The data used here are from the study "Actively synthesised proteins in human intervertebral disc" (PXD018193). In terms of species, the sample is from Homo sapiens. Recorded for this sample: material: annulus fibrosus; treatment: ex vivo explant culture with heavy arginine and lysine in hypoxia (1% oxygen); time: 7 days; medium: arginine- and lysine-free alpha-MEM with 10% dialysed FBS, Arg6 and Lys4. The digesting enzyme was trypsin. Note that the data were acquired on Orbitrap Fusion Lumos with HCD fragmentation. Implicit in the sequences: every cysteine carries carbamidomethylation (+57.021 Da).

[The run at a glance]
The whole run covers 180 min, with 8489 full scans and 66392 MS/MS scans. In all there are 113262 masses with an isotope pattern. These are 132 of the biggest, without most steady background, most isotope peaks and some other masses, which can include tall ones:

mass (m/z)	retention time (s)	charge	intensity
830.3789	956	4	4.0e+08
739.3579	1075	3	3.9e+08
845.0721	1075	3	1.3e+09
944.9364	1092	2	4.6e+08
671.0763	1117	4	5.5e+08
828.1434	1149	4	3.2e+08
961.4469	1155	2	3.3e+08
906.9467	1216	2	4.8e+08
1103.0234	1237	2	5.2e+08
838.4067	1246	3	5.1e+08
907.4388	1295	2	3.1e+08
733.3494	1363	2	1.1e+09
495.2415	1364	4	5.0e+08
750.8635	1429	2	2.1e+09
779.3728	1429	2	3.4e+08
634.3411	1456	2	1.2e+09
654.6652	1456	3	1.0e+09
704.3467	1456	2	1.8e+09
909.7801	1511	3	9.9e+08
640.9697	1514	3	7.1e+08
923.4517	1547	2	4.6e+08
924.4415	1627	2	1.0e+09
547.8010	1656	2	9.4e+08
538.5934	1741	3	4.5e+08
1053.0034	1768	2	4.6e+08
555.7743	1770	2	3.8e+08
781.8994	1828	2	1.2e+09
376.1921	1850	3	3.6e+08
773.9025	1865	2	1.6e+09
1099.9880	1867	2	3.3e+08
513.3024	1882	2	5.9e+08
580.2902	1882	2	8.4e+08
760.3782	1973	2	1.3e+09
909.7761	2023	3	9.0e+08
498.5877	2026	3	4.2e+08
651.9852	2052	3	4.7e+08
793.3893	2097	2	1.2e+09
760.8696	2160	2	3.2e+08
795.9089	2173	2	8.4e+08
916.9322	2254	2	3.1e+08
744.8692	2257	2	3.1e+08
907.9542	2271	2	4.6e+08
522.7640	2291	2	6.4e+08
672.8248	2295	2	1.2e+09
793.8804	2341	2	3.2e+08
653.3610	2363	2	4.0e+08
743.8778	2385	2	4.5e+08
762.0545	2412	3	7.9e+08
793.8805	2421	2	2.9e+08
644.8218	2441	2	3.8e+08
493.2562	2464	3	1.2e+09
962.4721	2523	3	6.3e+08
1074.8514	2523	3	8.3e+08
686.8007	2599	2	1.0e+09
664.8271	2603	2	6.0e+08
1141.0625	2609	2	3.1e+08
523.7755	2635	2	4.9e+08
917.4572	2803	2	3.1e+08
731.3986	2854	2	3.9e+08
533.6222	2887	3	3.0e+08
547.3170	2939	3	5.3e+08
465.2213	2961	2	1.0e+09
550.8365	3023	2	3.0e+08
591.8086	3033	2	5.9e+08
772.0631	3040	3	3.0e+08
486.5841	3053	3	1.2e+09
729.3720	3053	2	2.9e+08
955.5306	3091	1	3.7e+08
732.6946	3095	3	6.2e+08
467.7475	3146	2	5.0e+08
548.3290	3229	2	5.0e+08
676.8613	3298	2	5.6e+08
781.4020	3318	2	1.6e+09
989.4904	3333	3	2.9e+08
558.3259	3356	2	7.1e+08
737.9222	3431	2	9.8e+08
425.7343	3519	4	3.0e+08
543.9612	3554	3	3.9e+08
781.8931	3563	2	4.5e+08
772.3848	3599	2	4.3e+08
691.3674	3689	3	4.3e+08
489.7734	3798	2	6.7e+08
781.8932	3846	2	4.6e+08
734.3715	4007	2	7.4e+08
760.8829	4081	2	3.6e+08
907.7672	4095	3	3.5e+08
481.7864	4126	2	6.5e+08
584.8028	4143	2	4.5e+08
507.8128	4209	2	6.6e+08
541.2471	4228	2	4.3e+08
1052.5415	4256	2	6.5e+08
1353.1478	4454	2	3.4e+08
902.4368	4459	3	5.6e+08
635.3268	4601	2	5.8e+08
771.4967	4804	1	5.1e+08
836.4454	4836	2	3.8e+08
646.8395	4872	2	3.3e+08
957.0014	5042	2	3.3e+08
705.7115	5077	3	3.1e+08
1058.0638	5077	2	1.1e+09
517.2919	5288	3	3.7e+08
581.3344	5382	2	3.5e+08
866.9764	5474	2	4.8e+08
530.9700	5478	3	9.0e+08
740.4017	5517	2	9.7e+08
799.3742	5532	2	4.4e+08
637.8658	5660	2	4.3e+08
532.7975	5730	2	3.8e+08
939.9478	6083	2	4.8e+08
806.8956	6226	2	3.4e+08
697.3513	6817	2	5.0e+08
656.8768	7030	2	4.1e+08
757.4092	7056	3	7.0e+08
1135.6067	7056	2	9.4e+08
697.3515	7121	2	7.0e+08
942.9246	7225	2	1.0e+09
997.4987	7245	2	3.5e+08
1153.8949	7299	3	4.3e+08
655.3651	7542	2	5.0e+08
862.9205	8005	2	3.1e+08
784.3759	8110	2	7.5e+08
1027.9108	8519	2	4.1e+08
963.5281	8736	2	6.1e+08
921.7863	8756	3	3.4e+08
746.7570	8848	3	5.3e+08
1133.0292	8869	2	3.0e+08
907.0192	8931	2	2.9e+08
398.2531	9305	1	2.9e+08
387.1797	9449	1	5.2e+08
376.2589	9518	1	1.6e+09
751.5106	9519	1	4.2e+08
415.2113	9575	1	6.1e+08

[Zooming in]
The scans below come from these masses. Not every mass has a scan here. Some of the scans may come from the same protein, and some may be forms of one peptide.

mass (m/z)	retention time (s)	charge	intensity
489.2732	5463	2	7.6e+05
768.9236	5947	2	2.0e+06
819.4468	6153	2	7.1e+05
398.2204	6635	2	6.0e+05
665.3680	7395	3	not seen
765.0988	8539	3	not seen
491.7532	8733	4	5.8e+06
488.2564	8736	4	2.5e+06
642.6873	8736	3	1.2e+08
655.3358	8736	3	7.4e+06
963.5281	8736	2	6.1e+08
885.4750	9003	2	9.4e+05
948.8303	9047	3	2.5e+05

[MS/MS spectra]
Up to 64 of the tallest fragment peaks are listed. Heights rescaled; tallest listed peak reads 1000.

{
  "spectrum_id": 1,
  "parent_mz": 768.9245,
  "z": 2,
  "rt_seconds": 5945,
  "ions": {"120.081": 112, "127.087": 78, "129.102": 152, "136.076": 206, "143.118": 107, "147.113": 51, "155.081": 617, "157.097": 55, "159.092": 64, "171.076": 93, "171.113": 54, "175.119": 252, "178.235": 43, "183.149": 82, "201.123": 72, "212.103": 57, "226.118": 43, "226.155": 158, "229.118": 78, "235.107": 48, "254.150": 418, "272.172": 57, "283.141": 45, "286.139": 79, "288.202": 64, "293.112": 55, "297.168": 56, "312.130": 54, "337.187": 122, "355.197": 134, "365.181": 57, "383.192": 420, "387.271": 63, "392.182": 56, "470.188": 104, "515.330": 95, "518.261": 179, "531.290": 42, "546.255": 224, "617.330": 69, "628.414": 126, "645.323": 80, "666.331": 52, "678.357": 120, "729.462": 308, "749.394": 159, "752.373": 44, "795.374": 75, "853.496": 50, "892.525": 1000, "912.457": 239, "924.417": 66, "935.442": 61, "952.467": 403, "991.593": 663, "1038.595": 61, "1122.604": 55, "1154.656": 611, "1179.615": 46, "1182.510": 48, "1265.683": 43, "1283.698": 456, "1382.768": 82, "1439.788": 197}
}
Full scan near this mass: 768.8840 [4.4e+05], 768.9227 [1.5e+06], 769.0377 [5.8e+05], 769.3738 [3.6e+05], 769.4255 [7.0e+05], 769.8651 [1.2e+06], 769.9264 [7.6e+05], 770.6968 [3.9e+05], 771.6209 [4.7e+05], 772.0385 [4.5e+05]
Peak annotations: a2 = 127.09, int GV-28 = 129.10, imm. Y = 136.08, b2 = 155.08, int GV = 157.10, y1 = 175.12, int VE-28 = 201.12, a3 = 226.16, int VE = 229.12, b3 = 254.15, int GVE = 286.14, y2 = 288.20, int EY = 293.11, a4 = 355.20, b4-18 = 365.18, b4 = 383.19, y3 = 387.27, int VEY = 392.18, y4 = 515.33, a5 = 518.26, b5 = 546.26, a6 = 617.33, y5 = 628.41, b6 = 645.32, y6 = 729.46, y7 = 892.53, y8 = 991.59, y9 = 1154.66, y10-18 = 1265.68, y10 = 1283.70, y11 = 1382.77, y12 = 1439.79
Assignment: PGVEYVYTIQVLR (0.99)
Source protein: Fibronectin (FN1, P02751)

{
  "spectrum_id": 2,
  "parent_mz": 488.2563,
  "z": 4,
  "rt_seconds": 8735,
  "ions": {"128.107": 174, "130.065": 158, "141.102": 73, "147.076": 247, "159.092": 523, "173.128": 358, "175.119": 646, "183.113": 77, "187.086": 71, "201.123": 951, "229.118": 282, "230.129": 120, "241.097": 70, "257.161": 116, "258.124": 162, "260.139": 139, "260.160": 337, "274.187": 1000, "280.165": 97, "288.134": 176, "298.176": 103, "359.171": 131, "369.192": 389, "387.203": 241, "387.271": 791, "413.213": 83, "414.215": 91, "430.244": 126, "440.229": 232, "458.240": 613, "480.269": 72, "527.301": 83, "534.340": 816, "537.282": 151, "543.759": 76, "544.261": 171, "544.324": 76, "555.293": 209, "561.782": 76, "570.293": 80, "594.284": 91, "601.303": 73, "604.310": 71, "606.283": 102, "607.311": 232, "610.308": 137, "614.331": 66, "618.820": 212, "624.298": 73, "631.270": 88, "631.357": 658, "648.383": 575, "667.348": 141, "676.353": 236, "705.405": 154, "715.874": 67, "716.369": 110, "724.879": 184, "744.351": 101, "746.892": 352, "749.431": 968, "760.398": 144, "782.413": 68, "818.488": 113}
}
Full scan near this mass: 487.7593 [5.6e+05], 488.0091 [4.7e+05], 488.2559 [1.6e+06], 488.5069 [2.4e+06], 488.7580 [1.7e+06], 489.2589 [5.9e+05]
Peak annotations: imm. W = 159.09, a2 = 173.13, y1 = 175.12, b2-18 = 183.11, b2 = 201.12, int WA-28 = 230.13, y2-17 = 257.16, int WA = 258.12, int TW-28 = 260.14, y2 = 274.19, int PSI-18 = 280.17, int TW = 288.13, int PSI = 298.18, int TWA = 359.17, b3-18 = 369.19, b3 = 387.20, y3 = 387.27, a4 = 430.24, b4-18 = 440.23, b4 = 458.24, a5 = 527.30, y4 = 534.34, b5-18 = 537.28, b5 = 555.29, int PPPSID[Cation:Al] = 631.27, y5-17 = 631.36, y5 = 648.38, y13(2+) = 746.89, y6 = 749.43, y14(2+) = 782.41
Assignment: VTWAPPPSIDLTNFLVR, carrying an aluminium ion in place of three protons (+23.958 Da) at an undetermined site (0.90)
Source protein: Fibronectin (FN1, P02751)

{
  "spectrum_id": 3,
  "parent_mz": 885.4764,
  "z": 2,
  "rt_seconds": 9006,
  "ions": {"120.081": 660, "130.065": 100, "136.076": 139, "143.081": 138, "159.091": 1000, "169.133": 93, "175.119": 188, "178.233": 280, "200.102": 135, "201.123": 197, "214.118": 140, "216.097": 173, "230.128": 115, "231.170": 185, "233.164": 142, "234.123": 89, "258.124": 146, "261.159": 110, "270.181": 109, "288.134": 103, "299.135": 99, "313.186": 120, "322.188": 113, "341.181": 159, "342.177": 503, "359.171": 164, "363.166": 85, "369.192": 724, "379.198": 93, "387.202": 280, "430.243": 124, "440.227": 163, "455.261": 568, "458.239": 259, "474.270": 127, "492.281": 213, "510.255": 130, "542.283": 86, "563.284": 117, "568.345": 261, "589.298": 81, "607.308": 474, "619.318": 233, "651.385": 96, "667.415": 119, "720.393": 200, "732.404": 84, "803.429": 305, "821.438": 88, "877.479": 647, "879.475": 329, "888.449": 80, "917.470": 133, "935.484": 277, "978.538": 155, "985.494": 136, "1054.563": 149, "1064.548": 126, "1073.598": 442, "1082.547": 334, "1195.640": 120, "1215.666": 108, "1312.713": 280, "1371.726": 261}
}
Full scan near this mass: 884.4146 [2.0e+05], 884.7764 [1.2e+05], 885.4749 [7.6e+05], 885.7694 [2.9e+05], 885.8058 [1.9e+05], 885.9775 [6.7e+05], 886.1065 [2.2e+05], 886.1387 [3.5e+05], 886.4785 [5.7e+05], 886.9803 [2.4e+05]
Against scan 2, this peptide measures about 180.06 Da lighter. Shared peaks include that scan's b2, b3 and b4.
Peak annotations: imm. F = 120.08, imm. W = 159.09, b2 = 201.12, y2 = 231.17, int TWA = 359.17, int TNF = 363.17, b3-18 = 369.19, int PPPS = 379.20, b3 = 387.20, a4 = 430.24, b4-18 = 440.23, b4 = 458.24, y4-18 = 474.27, y4 = 492.28, int PPSID = 510.26, int PPPSID = 607.31, y7-18 = 803.43, y7 = 821.44, b10 = 1064.55, y11 = 1215.67, y12 = 1312.71
Assignment: VTWAPPPSIDLTNFLV (0.99)
Source protein: Fibronectin (FN1, P02751)

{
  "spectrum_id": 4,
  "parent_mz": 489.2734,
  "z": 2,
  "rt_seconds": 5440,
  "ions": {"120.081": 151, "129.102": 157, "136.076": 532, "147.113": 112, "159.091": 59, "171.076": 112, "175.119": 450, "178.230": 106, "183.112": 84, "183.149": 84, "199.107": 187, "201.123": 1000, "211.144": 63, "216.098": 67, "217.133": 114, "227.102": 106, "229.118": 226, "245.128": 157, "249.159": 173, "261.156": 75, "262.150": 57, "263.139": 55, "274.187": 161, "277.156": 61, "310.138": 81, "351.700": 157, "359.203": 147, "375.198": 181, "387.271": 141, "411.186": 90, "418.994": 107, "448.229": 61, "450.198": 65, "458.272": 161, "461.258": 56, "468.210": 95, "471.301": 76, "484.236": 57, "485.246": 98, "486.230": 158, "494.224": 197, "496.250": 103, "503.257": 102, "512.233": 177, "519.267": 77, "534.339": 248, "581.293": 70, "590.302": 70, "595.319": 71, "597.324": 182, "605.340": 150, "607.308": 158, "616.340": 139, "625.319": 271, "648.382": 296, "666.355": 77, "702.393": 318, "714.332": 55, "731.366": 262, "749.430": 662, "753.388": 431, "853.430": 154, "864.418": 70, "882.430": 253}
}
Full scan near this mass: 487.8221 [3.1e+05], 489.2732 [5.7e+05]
Against scan 2, the neutral mass is about 972.46 Da lighter. Recurring here: that scan's y1, y2, y3, y4, y5 and y6.
Peak annotations: imm. F = 120.08, y1 = 175.12, a2 = 201.12, b2 = 229.12, y2 = 274.19, y3 = 387.27, y4 = 534.34, y5 = 648.38, y6 = 749.43
Assignment: DLTNFLVR (0.99)
Source protein: Fibronectin (FN1, P02751)

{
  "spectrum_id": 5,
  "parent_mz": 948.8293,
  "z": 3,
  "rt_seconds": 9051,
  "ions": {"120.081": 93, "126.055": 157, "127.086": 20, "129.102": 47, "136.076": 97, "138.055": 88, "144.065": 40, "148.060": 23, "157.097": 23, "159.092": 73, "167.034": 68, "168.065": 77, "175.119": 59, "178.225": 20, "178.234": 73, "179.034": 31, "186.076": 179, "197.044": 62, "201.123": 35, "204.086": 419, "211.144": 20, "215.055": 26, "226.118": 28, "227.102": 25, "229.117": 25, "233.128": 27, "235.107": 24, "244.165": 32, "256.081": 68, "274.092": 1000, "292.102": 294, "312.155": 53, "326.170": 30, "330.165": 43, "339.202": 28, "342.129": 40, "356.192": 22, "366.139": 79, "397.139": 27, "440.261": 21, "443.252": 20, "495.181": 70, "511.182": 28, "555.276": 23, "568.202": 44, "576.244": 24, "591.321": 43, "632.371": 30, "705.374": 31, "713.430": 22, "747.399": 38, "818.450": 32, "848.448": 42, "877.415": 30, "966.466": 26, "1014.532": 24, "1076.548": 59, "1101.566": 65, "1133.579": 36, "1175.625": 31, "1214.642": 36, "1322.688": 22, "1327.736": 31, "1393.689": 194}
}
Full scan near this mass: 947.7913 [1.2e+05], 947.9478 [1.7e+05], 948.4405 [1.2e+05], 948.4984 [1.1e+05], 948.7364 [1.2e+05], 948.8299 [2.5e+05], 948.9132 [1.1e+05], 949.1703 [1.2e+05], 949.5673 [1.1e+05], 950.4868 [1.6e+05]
Peak annotations: imm. F = 120.08, y1 = 175.12, b3-18 = 312.16, b3 = 330.17, b4 = 443.25, y6 = 632.37, y13(2+) = 705.37, y7 = 747.40, y8 = 848.45, y10 = 1076.55, y11 = 1175.63, b12 = 1322.69
Assignment: DTIIPEVPQLTDLSFVDITDSSIGLR (0.90)
Source protein: Fibronectin (FN1, P02751)

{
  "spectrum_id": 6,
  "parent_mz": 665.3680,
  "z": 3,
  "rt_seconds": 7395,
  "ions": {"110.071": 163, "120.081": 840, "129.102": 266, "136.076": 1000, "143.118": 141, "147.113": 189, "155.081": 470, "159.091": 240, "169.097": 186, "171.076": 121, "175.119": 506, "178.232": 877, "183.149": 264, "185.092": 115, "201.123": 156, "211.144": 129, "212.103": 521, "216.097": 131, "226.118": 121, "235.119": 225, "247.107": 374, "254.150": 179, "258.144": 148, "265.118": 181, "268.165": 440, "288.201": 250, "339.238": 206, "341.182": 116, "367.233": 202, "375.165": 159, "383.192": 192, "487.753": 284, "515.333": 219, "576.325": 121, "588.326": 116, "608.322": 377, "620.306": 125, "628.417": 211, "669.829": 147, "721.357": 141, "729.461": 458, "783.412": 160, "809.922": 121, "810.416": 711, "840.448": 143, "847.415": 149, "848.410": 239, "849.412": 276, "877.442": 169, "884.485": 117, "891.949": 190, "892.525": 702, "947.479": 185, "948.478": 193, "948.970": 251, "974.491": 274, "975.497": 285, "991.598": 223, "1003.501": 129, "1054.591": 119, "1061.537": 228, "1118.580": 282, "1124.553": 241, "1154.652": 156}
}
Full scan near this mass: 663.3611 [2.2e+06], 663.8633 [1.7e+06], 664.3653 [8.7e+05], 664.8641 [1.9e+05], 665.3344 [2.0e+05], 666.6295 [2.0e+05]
Against scan 1, this peptide measures about 457.25 Da heavier. The peaks in common include scan 1's y1, y2, y4, y5, y6, y7, y8 and y9. Moved by the same mass: that scan's b4 to 840.45 (b9 here), b5 to 1003.50 (b10 here).
Peak annotations: imm. Y = 136.08, b2-18 = 169.10, y1 = 175.12, b3-18 = 226.12, int PGV = 254.15, int SGL = 258.14, y2 = 288.20, int PGVE = 383.19, y4 = 515.33, y5 = 628.42, y6 = 729.46, b9 = 840.45, y7 = 892.53, y8 = 991.60, b10 = 1003.50, y9 = 1154.65
Assignment: VSGLTPGVEYVYTIQVLR (0.90)
Source protein: Fibronectin (FN1, P02751)

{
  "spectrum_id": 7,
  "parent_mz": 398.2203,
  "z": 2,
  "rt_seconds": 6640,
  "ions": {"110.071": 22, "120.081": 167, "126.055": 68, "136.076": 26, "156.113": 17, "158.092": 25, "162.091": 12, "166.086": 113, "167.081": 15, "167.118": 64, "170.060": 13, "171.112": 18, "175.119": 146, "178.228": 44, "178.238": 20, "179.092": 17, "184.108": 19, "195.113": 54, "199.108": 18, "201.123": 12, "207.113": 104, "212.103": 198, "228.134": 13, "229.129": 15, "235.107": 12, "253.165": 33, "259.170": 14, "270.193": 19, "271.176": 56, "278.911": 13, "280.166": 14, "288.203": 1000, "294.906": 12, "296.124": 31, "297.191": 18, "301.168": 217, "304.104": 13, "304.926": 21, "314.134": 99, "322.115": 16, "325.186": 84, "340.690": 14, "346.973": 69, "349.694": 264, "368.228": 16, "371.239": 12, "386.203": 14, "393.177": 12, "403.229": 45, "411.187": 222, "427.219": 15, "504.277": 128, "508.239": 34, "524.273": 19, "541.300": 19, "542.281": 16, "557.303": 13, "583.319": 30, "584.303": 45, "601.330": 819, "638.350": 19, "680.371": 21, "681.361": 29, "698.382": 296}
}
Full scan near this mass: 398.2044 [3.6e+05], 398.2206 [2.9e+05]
Peak annotations: y1-17 = 158.09, a2 = 167.12, int PT-28 = 171.11, y1 = 175.12, b2 = 195.11, int PT = 199.11, y2-18 = 270.19, y2-17 = 271.18, y2 = 288.20, int PTD-18 = 296.12, y5(2+) = 301.17, int PTD = 314.13, y6-18(2+) = 340.69, y6(2+) = 349.69, y3-17 = 386.20, y3 = 403.23, int PPTD = 411.19, int PTDL = 427.22, y4 = 504.28, b5 = 508.24, int PPTDL = 524.27, y5-18 = 583.32, y5-17 = 584.30, y5 = 601.33, y6-18 = 680.37, y6-17 = 681.36, y6 = 698.38
Assignment: PPPTDLR (0.99)
Source protein: Fibronectin (FN1, P02751)

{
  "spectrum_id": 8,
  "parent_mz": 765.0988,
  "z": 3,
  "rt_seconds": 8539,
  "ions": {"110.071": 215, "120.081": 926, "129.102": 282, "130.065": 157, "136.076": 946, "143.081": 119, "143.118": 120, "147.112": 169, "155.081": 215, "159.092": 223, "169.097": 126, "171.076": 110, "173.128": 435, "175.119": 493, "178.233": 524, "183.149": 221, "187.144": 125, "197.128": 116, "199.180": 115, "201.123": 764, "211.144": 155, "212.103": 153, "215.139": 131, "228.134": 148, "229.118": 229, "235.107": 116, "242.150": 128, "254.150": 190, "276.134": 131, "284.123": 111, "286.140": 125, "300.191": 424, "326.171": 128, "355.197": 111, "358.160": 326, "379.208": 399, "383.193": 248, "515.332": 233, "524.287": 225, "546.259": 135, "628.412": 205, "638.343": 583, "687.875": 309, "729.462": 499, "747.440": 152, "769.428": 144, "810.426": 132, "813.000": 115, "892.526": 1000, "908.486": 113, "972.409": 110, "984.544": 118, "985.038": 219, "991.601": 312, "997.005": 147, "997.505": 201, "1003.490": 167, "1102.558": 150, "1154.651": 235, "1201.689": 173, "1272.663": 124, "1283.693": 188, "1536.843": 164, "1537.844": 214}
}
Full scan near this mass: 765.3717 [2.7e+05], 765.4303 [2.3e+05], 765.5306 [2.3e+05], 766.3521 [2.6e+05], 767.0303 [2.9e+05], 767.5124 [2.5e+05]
Against scan 6, this peptide measures about 299.19 Da heavier. Shared peaks include that scan's y1, y4, y5, y6, y7, y8 and y9.
Peak annotations: imm. Y = 136.08, a2 = 173.13, y1 = 175.12, b2 = 201.12, int PGV = 254.15, int GVE = 286.14, b3 = 300.19, int TPGV = 355.20, int PGVE = 383.19, y4 = 515.33, int PGVEY = 546.26, y5 = 628.41, y6 = 729.46, y7 = 892.53, y8 = 991.60, y9 = 1154.65, y10 = 1283.69, y13 = 1536.84, y13 iso1 = 1537.84
Assignment: SIVVSGLTPGVEYVYTIQVLR (0.99)
Source protein: Fibronectin (FN1, P02751)

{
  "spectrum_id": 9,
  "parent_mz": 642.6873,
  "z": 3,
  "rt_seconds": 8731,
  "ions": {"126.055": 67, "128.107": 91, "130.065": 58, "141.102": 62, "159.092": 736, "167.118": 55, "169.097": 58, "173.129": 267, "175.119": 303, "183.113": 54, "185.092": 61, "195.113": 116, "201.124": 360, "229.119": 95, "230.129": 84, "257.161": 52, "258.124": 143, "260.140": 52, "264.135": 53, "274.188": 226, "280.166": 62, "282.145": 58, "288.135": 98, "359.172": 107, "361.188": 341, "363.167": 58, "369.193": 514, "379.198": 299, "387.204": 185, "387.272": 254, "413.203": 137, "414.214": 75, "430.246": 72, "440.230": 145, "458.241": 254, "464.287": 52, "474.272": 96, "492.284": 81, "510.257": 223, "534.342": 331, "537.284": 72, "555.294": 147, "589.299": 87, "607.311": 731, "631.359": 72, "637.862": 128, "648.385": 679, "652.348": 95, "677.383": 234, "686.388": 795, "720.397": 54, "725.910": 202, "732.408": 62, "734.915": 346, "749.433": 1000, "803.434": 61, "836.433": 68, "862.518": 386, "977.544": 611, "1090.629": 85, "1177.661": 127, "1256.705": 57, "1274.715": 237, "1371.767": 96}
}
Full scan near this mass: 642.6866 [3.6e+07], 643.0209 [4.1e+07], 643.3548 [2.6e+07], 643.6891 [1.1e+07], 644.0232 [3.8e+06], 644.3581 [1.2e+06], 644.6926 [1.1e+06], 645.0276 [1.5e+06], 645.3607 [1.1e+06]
Relative to scan 2, the neutral mass is about 23.96 Da lighter. The peaks in common include scan 2's b4, b5, y1, y2, y3, y4, y5 and y6. Moved by the same mass, divided by the ion's charge: scan 2's y13(2+) to 734.92.
Peak annotations: int AP-28 = 141.10, imm. W = 159.09, int PP-28 = 167.12, int AP = 169.10, a2 = 173.13, y1 = 175.12, b2-18 = 183.11, int PS = 185.09, int PP = 195.11, b2 = 201.12, int ID = 229.12, int WA-28 = 230.13, y2-17 = 257.16, int WA = 258.12, int TW-28 = 260.14, int PPS-18 = 264.14, y2 = 274.19, int PPS = 282.15, int TW = 288.14, int TWA = 359.17, int TNF = 363.17, b3-18 = 369.19, int PPPS = 379.20, b3 = 387.20, y3 = 387.27, int PSID = 413.20, a4 = 430.25, b4-18 = 440.23, b4 = 458.24, int NFLV = 474.27, int PPPSI = 492.28, int PPSID = 510.26, y4 = 534.34, b5-18 = 537.28, b5 = 555.29, int PPPSID = 607.31, y5-17 = 631.36, y11(2+) = 637.86, y5 = 648.39, b6 = 652.35, y12-18(2+) = 677.38, y12(2+) = 686.39, y13-18(2+) = 725.91, y6-17 = 732.41, y13(2+) = 734.92, y6 = 749.43, b8 = 836.43, y7 = 862.52, y8 = 977.54, y9 = 1090.63, y10 = 1177.66, y11-18 = 1256.71, y11 = 1274.72, y12 = 1371.77
Assignment: VTWAPPPSIDLTNFLVR (0.99)
Source protein: Fibronectin (FN1, P02751)

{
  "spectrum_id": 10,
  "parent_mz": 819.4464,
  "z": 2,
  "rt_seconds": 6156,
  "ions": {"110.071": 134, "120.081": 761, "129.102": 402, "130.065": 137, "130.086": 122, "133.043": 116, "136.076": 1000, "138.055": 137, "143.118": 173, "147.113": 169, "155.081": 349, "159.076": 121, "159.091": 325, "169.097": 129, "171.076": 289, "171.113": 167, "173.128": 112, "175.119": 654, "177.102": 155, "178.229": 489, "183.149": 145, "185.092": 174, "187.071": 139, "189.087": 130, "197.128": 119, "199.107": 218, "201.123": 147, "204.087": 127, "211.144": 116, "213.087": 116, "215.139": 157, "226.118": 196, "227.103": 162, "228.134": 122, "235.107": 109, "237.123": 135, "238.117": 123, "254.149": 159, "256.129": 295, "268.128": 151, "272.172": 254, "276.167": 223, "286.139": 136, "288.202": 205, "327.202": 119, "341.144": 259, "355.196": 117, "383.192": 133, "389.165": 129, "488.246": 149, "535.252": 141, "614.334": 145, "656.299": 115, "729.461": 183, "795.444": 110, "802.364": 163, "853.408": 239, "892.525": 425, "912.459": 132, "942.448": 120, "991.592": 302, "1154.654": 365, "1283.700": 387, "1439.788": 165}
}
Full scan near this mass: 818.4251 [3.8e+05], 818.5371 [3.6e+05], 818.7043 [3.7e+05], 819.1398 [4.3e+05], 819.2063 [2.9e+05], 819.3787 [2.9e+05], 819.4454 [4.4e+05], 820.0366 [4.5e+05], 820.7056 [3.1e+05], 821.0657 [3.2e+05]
Compared with scan 1, this peptide measures about 101.04 Da heavier. Shared peaks include that scan's y1, y2, y6, y7, y8, y9, y10 and y12. Shifted by that mass: scan 1's b2 to 256.13 (b3 here), b3 to 355.20 (b4 here).
Peak annotations: imm. Y = 136.08, a2 = 171.11, y1 = 175.12, b2 = 199.11, a3 = 228.13, b3-18 = 238.12, int PGV = 254.15, b3 = 256.13, int GVE-18 = 268.13, int GVE = 286.14, y2 = 288.20, a4 = 327.20, b4 = 355.20, int PGVE = 383.19, y6 = 729.46, y7 = 892.53, y8 = 991.59, y9 = 1154.65, y10 = 1283.70, y12 = 1439.79
Assignment: TPGVEYVYTIQVLR (0.99)
Source protein: Fibronectin (FN1, P02751)

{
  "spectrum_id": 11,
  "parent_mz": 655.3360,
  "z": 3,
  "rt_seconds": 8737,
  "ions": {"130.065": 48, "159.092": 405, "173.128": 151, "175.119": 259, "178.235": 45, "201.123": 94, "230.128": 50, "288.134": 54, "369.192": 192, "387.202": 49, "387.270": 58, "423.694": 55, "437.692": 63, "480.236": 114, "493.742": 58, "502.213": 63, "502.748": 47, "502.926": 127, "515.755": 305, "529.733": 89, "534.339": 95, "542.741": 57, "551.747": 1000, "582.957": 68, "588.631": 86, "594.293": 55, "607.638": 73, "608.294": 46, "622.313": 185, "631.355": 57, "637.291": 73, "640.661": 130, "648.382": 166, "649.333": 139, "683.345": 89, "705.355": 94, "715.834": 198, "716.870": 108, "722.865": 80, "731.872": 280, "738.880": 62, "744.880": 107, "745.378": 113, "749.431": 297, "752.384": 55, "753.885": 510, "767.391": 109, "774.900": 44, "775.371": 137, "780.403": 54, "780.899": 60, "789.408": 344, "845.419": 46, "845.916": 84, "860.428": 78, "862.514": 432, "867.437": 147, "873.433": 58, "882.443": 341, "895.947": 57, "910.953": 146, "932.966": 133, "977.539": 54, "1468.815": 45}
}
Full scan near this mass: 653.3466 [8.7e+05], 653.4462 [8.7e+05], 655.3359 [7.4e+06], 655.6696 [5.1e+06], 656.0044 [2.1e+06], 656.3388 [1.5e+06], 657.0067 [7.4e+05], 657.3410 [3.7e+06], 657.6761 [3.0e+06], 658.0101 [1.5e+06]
Relative to scan 9, the neutral mass is about 37.95 Da heavier. The peaks in common include scan 9's b2, b3, y1, y3, y4, y5, y6 and y7. Moved by the same mass, divided by the ion's charge: that scan's y12(2+) to 705.36, y13(2+) to 753.89.
Peak annotations: imm. W = 159.09, a2 = 173.13, y1 = 175.12, b2 = 201.12, int TW = 288.13, b3-18 = 369.19, b3 = 387.20, y3 = 387.27, y4 = 534.34, y15(3+) = 588.63, y16(3+) = 622.31, y5-17 = 631.36, y5 = 648.38, precursor-18(3+) = 649.33, y12(2+) = 705.36, y13-18(2+) = 744.88, y13-17(2+) = 745.38, y6 = 749.43, y13(2+) = 753.89, y14-18(2+) = 780.40, y14-18(2+) iso1 = 780.90, y14(2+) = 789.41, y7 = 862.51, y15-18(2+) = 873.43, y15(2+) = 882.44, y16(2+) = 932.97
Assignment: VTWAPPPSIDLTNFLVR plus a calcium ion in place of two protons (+37.947 Da), site not determined (0.90)
Source protein: Fibronectin (FN1, P02751)

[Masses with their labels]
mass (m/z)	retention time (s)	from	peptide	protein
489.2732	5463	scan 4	DLTNFLVR	FN1
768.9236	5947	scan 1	PGVEYVYTIQVLR	FN1
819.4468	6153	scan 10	TPGVEYVYTIQVLR	FN1
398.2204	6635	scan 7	PPPTDLR	FN1
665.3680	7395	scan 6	VSGLTPGVEYVYTIQVLR	FN1
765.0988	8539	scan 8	SIVVSGLTPGVEYVYTIQVLR	FN1
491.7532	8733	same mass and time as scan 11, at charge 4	VTWAPPPSIDLTNFLVR and a calcium ion in place of two protons (+37.947 Da), position not fixed by the fragments	FN1
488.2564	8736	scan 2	VTWAPPPSIDLTNFLVR plus an aluminium ion in place of three protons (+23.958 Da), site not determined	FN1
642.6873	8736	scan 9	VTWAPPPSIDLTNFLVR	FN1
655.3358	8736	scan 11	VTWAPPPSIDLTNFLVR, carrying a calcium ion in place of two protons (+37.947 Da) at an undetermined site	FN1
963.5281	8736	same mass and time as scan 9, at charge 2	VTWAPPPSIDLTNFLVR	FN1
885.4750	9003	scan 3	VTWAPPPSIDLTNFLV	FN1
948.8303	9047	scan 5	DTIIPEVPQLTDLSFVDITDSSIGLR	FN1

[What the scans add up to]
- Scans 1, 2, 3, 4, 5, 6, 7, 8, 9, 10 and 11: 9 peptides of Fibronectin (FN1, P02751). These scans cover residues 1137-1157, 1261-1286, 1359-1365 and 1376-1392 of its 2477 residues.